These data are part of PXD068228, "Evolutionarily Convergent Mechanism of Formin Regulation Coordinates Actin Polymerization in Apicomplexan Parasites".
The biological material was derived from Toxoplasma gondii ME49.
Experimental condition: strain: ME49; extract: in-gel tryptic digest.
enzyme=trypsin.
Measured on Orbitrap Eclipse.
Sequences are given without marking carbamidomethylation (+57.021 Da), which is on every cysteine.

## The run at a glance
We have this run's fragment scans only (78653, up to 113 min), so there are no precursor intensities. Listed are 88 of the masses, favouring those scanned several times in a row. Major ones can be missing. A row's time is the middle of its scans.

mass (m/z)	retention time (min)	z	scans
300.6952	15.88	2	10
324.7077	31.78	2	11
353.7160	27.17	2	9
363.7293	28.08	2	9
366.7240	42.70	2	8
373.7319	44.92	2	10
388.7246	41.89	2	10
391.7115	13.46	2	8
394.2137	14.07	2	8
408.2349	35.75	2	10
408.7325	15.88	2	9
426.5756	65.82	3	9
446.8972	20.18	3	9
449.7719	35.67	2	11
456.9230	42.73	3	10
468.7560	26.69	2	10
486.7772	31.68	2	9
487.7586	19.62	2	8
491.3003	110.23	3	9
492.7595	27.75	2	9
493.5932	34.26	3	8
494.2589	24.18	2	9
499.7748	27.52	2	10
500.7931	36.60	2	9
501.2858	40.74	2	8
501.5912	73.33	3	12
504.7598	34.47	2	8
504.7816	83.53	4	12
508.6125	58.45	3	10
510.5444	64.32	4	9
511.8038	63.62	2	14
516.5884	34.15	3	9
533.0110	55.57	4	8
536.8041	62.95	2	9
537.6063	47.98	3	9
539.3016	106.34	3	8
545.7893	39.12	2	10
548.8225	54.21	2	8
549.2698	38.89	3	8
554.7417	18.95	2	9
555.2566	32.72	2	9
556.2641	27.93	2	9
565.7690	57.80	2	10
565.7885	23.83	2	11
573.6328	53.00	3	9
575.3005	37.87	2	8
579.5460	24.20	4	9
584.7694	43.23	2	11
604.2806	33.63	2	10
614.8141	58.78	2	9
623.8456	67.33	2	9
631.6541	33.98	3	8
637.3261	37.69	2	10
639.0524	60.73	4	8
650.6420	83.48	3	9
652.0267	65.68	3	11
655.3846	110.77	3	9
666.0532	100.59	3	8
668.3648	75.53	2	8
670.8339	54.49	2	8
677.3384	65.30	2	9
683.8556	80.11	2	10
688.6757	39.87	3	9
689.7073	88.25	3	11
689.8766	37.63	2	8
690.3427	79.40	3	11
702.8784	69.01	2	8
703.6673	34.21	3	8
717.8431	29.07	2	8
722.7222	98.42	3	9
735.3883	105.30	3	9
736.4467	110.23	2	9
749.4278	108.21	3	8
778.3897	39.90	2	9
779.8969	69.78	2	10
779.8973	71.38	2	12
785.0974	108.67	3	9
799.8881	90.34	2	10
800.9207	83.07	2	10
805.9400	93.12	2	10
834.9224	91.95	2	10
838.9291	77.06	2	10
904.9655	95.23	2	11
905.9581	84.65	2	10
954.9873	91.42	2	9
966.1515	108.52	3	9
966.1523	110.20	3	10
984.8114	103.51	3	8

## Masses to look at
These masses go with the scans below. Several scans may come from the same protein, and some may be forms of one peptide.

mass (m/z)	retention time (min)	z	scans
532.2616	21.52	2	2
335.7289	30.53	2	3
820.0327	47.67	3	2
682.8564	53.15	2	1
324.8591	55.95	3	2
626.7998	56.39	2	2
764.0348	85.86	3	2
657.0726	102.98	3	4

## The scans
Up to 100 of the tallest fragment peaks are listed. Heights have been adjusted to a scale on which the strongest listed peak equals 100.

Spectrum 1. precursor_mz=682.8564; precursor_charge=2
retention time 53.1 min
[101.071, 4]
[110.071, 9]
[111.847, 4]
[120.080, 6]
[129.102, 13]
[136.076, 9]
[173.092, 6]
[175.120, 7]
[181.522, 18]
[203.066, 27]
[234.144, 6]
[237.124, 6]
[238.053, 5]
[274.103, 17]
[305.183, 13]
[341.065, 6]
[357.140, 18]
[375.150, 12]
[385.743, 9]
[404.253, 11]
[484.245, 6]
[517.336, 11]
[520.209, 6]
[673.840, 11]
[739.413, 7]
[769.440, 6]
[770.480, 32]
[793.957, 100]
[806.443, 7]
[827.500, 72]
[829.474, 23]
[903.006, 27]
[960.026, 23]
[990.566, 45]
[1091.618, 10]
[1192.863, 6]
Matched peaks: 129.102 is y1-H2O, 136.076 is immonium Y, 173.092 is int. AT, 203.066 is b2, 234.144 is y2, 274.103 is b3, 305.183 is y3, 357.140 is b4-H2O, 375.150 is b4, 385.743 is y8 2+, 404.253 is y4, 517.336 is y5, 520.209 is b5-H2O, 770.480 is y8, 827.500 is y9, 990.566 is y10, 1091.618 is y11
Peptide call: SDATYGPGVLVASK
Assignment confidence: 99%
Protein: Oxidation resistance protein 1 (TGME49_209450, S8F8W3)

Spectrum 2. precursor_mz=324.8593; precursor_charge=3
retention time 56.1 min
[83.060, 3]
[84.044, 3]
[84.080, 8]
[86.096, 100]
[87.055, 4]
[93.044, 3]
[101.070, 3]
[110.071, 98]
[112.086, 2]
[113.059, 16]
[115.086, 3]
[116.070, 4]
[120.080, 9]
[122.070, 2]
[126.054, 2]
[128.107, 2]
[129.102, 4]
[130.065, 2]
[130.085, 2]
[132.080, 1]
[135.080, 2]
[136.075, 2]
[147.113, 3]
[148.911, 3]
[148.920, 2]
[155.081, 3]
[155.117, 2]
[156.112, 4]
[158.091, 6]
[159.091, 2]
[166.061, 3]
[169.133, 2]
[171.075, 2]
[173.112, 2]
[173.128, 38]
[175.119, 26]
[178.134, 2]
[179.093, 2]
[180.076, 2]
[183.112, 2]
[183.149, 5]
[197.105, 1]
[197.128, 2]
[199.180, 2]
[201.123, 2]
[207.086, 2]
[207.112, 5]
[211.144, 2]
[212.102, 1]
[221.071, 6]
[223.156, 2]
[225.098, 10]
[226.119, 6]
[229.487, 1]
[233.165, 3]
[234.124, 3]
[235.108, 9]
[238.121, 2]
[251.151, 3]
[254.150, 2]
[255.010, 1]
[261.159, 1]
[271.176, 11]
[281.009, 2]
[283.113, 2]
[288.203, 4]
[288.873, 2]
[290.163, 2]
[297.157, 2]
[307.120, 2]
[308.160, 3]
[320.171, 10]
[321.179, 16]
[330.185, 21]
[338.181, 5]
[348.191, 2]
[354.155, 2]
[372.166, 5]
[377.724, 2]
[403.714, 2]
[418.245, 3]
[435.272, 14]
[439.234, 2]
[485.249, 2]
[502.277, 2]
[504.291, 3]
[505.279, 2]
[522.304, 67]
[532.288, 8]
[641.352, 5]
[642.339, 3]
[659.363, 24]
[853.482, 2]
Matched peaks: 86.096 is immonium L/I, 110.071 is immonium H, 112.086 is immonium R-NH3, 120.080 is immonium F, 158.091 is y1-NH3, 173.128 is a2, 175.119 is y1, 183.112 is b2-H2O, 197.105 is int. HS-CO, 201.123 is b2, 207.086 is int. HS-H2O, 207.112 is int. SF-CO, 223.156 is int. LH-CO, 225.098 is int. HS, 233.165 is int. FL-CO, 235.108 is int. SF, 251.151 is int. LH, 261.159 is int. FL, 271.176 is y2-NH3, 288.203 is y2, 320.171 is int. SLH-H2O, 321.179 is y5-H2O 2+, 330.185 is y5 2+, 338.181 is int. SLH, 348.191 is int. SFL, 354.155 is int. HSF-H2O, 372.166 is int. HSF, 377.724 is y6-H2O 2+, 418.245 is y3-NH3, 435.272 is y3, 485.249 is int. LHSF, 504.291 is y4-H2O, 505.279 is y4-NH3, 522.304 is y4, 641.352 is y5-H2O, 642.339 is y5-NH3, 659.363 is y5
Peptide call: ISLHSFLR
Assignment confidence: 99%
Protein: Oxidation resistance protein 1 (TGME49_209450, S8F8W3)

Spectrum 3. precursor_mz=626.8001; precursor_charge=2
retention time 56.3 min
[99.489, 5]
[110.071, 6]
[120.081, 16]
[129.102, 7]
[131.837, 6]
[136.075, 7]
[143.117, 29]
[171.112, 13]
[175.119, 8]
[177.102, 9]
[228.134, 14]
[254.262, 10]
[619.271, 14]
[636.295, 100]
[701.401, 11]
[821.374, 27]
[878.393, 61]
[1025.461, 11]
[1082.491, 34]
Matched peaks: 120.081 is immonium F, 143.117 is a2, 171.112 is b2, 175.119 is y1, 228.134 is b3, 619.271 is y5-NH3, 636.295 is y5, 821.374 is y7, 878.393 is y8, 1025.461 is y9, 1082.491 is y10
Peptide call: GIGFGGQPGCFR
Assignment confidence: 99%
Protein: Oxidation resistance protein 1 (TGME49_209450, S8F8W3)

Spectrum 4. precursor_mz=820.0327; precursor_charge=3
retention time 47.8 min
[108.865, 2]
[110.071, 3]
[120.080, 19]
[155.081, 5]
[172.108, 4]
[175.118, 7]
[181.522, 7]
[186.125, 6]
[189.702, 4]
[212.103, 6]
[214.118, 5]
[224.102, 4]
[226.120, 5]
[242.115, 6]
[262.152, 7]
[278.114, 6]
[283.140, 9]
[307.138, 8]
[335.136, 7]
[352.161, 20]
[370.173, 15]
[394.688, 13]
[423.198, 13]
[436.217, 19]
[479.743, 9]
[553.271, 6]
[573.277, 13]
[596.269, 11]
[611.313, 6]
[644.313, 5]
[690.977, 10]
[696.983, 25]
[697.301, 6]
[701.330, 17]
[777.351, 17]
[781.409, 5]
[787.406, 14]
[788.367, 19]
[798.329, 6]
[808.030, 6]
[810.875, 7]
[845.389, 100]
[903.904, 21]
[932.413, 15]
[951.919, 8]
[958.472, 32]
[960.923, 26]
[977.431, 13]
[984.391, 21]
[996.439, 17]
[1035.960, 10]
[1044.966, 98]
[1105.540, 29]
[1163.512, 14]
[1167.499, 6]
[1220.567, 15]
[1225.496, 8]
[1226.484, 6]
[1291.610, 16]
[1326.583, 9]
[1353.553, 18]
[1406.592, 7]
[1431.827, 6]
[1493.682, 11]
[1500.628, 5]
Matched peaks: 110.071 is immonium H, 120.080 is immonium F, 155.081 is int. GP, 175.118 is y1, 212.103 is int. GPG, 224.102 is int. PGS-H2O, 226.120 is b3, 242.115 is int. PGS, 262.152 is y2, 283.140 is b4, 352.161 is b5-H2O, 370.173 is b5, 394.688 is y8 2+, 423.198 is y9 2+, 436.217 is y4, 479.743 is y10 2+, 553.271 is y11 2+, 573.277 is y5, 644.313 is y6, 701.330 is y7, 777.351 is y25 3+, 788.367 is y8, 845.389 is y9, 903.904 is y18 2+, 932.413 is y19 2+, 951.919 is y20-H2O 2+, 958.472 is y10, 960.923 is y20 2+, 996.439 is y21 2+, 1035.960 is y22-H2O 2+, 1044.966 is y22 2+, 1105.540 is y11, 1167.499 is b14, 1220.567 is y12, 1291.610 is y13, 1353.553 is b16, 1493.682 is y15, 1500.628 is b17
Peptide call: AGPGSPAGGPTDSDADFLGSGAHSSSR
Assignment confidence: 99%
Protein: Oxidation resistance protein 1 (TGME49_209450, S8F8W3)

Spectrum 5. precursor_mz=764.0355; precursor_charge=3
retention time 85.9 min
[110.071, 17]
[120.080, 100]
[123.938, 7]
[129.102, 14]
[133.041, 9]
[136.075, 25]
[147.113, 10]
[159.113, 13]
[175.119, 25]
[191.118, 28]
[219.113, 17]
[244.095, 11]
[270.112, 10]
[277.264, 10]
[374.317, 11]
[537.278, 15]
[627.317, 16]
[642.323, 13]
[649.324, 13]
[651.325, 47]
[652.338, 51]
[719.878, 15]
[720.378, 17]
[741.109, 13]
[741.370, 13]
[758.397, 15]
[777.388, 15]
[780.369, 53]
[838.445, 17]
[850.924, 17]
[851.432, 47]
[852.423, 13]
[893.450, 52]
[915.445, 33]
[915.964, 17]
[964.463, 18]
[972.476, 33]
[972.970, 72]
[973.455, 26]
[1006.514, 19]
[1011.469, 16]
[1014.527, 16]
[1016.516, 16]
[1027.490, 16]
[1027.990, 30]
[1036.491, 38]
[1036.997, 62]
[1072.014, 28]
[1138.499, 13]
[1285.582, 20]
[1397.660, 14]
Matched peaks: 120.080 is immonium F, 175.119 is y1, 191.118 is a2, 219.113 is b2, 244.095 is int. NE, 537.278 is y4, 651.325 is y5, 719.878 is y11 2+, 720.378 is y11 2+ 13C, 777.388 is y12 2+, 780.369 is y6, 850.924 is y13 2+, 893.450 is y7, 915.445 is y14 2+, 972.476 is y15 2+, 972.970 is y15 2+ 13C, 1027.490 is y16-H2O 2+, 1027.990 is y16-NH3 2+, 1036.491 is y16 2+, 1036.997 is y16 2+ 13C, 1072.014 is y17 2+, 1397.660 is b11
Peptide call: FAQNEFDREFLLENTFNR
Assignment confidence: 99%
Protein: Oxidation resistance protein 1 (TGME49_209450, S8F8W3)

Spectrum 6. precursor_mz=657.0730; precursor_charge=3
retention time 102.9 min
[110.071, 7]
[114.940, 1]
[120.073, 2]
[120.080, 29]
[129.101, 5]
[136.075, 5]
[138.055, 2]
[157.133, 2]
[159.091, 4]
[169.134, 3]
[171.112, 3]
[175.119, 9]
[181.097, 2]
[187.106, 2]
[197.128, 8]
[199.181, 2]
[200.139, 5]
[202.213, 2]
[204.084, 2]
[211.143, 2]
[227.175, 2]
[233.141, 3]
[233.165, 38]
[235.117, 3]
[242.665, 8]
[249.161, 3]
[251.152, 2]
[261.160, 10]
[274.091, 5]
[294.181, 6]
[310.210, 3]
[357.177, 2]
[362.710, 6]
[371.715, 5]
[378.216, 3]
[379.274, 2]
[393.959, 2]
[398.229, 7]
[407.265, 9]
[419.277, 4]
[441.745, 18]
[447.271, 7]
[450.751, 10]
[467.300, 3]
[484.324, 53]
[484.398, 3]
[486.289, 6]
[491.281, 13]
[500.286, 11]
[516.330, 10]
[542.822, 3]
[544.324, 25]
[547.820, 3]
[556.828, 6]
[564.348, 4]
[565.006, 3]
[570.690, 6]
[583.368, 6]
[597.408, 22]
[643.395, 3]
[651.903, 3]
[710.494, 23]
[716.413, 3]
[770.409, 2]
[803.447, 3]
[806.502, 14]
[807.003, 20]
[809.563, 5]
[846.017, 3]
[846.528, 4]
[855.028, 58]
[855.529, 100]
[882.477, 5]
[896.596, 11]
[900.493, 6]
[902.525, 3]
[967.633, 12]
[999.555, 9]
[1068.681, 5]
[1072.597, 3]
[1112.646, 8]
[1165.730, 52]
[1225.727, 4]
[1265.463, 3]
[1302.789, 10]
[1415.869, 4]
Matched peaks: 110.071 is immonium H, 120.080 is immonium F, 169.134 is int. PV-CO, 175.119 is y1, 187.106 is int. SV, 197.128 is int. PV, 199.181 is int. LL-CO, 211.143 is int. LP, 227.175 is int. LL, 233.165 is a2, 235.117 is int. HP, 242.665 is y4 2+, 251.152 is int. LH, 261.160 is b2, 294.181 is int. PPV, 310.210 is int. PVL, 357.177 is int. PTAS, 407.265 is int. PPVL, 447.271 is int. PVLH, 467.300 is y4-NH3, 484.324 is y4, 544.324 is int. PPVLH, 583.368 is y11 2+, 597.408 is y5, 651.903 is y12 2+, 710.494 is y6, 806.502 is y15 2+, 807.003 is y15 2+ 13C, 809.563 is y7, 846.017 is y16-H2O 2+, 855.028 is y16 2+, 855.529 is y16 2+ 13C, 896.596 is y8, 967.633 is y9, 1068.681 is y10, 1165.730 is y11, 1302.789 is y12, 1415.869 is y13
Peptide call: IFPPVLHPTASVLLPVLR
Assignment confidence: 99%
Protein: Oxidation resistance protein 1 (TGME49_209450, S8F8W3)

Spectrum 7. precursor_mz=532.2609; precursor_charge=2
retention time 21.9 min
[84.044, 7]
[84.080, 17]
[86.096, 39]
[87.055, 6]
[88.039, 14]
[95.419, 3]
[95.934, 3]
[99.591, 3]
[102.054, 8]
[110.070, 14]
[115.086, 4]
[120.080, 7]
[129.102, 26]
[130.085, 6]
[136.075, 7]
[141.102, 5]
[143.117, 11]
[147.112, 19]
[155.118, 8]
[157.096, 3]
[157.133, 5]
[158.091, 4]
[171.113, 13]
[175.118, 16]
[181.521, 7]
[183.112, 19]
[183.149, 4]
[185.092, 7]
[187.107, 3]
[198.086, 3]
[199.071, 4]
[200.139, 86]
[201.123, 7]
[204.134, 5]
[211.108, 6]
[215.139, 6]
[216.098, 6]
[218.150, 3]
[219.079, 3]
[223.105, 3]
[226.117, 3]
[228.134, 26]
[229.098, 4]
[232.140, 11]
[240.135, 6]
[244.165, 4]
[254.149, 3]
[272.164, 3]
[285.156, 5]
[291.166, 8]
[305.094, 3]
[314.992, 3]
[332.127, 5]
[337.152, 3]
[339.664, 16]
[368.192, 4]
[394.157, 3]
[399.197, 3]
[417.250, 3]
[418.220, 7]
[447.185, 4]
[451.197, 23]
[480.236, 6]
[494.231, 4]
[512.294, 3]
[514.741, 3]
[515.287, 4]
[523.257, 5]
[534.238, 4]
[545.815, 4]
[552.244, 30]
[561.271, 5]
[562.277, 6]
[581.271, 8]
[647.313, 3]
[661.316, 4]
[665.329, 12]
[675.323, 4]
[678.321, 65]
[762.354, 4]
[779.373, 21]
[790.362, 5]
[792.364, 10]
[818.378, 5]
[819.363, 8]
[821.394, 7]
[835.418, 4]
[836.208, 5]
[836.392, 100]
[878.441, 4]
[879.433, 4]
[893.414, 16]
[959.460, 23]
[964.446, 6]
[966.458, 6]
Matched peaks: 84.080 is immonium K-NH3, 86.096 is immonium L/I, 87.055 is a1, 129.102 is y1-H2O, 130.085 is y1-NH3, 143.117 is int. LG-CO, 147.112 is y1, 171.113 is int. LG, 187.107 is y2-NH3, 200.139 is a2, 204.134 is y2, 211.108 is b2-NH3, 215.139 is int. LT, 228.134 is b2, 285.156 is b3, 291.166 is y3, 305.094 is int. CSG, 399.197 is b4, 451.197 is y4, 523.257 is precursor-H2O 2+, 534.238 is y5-H2O, 552.244 is y5, 647.313 is y6-H2O, 665.329 is y6, 779.373 is y7, 818.378 is y8-H2O, 819.363 is y8-NH3, 836.392 is y8
Peptide call: NLGNLTCSGK
Assignment confidence: 90%
Protein: Oxidation resistance protein 1 (TGME49_209450, S8F8W3)

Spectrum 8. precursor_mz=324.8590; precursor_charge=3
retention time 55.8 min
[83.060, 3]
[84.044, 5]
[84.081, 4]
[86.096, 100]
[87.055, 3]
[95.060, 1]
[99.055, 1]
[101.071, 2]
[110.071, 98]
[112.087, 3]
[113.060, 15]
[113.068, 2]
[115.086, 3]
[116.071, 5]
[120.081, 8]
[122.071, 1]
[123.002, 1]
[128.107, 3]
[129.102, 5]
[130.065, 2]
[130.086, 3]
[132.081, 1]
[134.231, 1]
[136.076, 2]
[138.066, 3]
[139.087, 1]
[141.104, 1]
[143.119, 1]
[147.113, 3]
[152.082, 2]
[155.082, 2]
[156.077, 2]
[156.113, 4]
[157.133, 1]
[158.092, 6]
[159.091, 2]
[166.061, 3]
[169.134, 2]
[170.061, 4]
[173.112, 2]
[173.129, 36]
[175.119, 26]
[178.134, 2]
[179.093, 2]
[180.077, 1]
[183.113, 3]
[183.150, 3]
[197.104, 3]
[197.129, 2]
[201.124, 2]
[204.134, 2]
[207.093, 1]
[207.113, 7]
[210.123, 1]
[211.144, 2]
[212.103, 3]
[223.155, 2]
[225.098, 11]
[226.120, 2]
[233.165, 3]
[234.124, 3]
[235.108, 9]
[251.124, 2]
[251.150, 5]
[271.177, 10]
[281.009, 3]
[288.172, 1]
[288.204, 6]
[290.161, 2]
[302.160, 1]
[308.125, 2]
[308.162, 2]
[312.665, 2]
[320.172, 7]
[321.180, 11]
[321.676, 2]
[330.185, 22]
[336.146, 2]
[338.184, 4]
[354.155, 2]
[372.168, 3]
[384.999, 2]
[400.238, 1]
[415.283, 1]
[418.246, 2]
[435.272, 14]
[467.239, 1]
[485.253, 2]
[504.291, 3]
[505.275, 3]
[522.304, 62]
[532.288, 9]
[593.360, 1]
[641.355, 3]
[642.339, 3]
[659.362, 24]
Same precursor as scan 2 and at about the same time. Shared peaks include scan 2's b2, y1, y2, y3, y4, y5 and y5 2+.
Matched peaks: 86.096 is immonium L/I, 110.071 is immonium H, 112.087 is immonium R-NH3, 120.081 is immonium F, 158.092 is y1-NH3, 173.129 is a2, 175.119 is y1, 183.113 is b2-H2O, 197.104 is int. HS-CO, 201.124 is b2, 207.113 is int. SF-CO, 223.155 is int. LH-CO, 225.098 is int. HS, 235.108 is int. SF, 251.150 is int. LH, 271.177 is y2-NH3, 288.204 is y2, 320.172 is int. SLH-H2O, 321.180 is y5-H2O 2+, 330.185 is y5 2+, 338.184 is int. SLH, 354.155 is int. HSF-H2O, 372.168 is int. HSF, 418.246 is y3-NH3, 435.272 is y3, 485.253 is int. LHSF, 504.291 is y4-H2O, 505.275 is y4-NH3, 522.304 is y4, 641.355 is y5-H2O, 642.339 is y5-NH3, 659.362 is y5
Peptide call: ISLHSFLR
Assignment confidence: 99%
Protein: Oxidation resistance protein 1 (TGME49_209450, S8F8W3)

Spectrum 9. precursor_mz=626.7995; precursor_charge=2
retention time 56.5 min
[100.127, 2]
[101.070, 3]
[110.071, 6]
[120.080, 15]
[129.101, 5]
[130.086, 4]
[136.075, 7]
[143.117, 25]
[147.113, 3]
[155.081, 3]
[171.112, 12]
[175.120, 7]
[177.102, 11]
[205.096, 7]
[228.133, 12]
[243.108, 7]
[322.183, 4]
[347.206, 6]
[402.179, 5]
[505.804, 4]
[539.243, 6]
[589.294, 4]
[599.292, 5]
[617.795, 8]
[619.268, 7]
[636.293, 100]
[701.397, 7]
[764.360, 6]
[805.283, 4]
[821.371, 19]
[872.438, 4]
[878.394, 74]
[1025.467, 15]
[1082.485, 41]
Same precursor as scan 3 and at about the same time. Recurring here: that scan's b2, b3, y1, y5, y7, y8, y9 and y10.
Matched peaks: 101.070 is immonium Q, 120.080 is immonium F, 143.117 is a2, 155.081 is int. PG, 171.112 is b2, 175.120 is y1, 177.102 is int. GF-CO, 205.096 is int. GF, 228.133 is b3, 243.108 is int. GGQ, 322.183 is y2, 539.243 is y4, 599.292 is b7-H2O, 617.795 is precursor-H2O 2+, 619.268 is y5-NH3, 636.293 is y5, 764.360 is y6, 821.371 is y7, 878.394 is y8, 1025.467 is y9, 1082.485 is y10
Peptide call: GIGFGGQPGCFR
Assignment confidence: 99%
Protein: Oxidation resistance protein 1 (TGME49_209450, S8F8W3)

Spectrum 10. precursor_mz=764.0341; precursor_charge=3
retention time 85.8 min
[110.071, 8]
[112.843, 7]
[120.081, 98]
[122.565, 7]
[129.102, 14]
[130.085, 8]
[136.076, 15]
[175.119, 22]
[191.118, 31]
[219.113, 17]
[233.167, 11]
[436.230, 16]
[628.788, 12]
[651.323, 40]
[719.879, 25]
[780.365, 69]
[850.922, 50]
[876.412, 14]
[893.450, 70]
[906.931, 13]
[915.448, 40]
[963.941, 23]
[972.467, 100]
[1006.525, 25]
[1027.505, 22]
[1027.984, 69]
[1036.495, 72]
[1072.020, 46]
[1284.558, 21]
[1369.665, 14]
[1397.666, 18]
The same precursor as scan 5 and at about the same time. Shared peaks include that scan's y6, y7, y11 2+, y13 2+, y14 2+, y15 2+, y16 2+ and y17 2+.
Matched peaks: 120.081 is immonium F, 175.119 is y1, 191.118 is a2, 219.113 is b2, 436.230 is y3, 651.323 is y5, 719.879 is y11 2+, 780.365 is y6, 850.922 is y13 2+, 876.412 is y7-NH3, 893.450 is y7, 906.931 is y14-NH3 2+, 915.448 is y14 2+, 963.941 is y15-NH3 2+, 972.467 is y15 2+, 1006.525 is y8, 1027.505 is y16-H2O 2+, 1027.984 is y16-NH3 2+, 1036.495 is y16 2+, 1072.020 is y17 2+, 1284.558 is b10, 1369.665 is a11, 1397.666 is b11
Peptide call: FAQNEFDREFLLENTFNR
Assignment confidence: 99%
Protein: Oxidation resistance protein 1 (TGME49_209450, S8F8W3)

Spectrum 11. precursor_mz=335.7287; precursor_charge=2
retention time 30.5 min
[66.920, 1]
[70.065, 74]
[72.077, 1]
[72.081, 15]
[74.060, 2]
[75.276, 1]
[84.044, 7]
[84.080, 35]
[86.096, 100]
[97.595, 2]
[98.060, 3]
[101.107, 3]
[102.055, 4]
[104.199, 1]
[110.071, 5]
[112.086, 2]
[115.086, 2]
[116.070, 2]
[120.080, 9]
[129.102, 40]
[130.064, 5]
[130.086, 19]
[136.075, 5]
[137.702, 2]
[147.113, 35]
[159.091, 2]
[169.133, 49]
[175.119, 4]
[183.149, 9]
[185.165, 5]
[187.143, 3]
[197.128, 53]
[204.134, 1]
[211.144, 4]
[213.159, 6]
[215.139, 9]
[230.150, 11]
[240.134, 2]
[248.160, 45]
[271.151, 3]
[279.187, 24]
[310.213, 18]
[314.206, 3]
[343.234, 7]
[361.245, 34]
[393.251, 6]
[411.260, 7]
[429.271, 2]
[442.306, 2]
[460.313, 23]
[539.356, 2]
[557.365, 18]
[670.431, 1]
Matched peaks: no assignments
Peptide call: not identified

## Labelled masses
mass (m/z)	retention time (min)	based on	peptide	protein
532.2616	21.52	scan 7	NLGNLTCSGK	Oxidation resistance protein 1 (S8F8W3)
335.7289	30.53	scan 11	unassigned	-
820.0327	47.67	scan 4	AGPGSPAGGPTDSDADFLGSGAHSSSR	Oxidation resistance protein 1 (S8F8W3)
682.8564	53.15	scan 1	SDATYGPGVLVASK	Oxidation resistance protein 1 (S8F8W3)
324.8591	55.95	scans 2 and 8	ISLHSFLR	Oxidation resistance protein 1 (S8F8W3)
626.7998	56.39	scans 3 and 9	GIGFGGQPGCFR	Oxidation resistance protein 1 (S8F8W3)
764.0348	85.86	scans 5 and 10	FAQNEFDREFLLENTFNR	Oxidation resistance protein 1 (S8F8W3)
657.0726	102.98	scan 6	IFPPVLHPTASVLLPVLR	Oxidation resistance protein 1 (S8F8W3)

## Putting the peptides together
- Scans 1, 2, 3, 4, 5, 6, 7, 8, 9 and 10: 7 peptides of Oxidation resistance protein 1 (TGME49_209450, S8F8W3). These scans cover residues 44-69, 114-123, 340-366, 706-717, 732-745 and 856-873 of its 882 residues.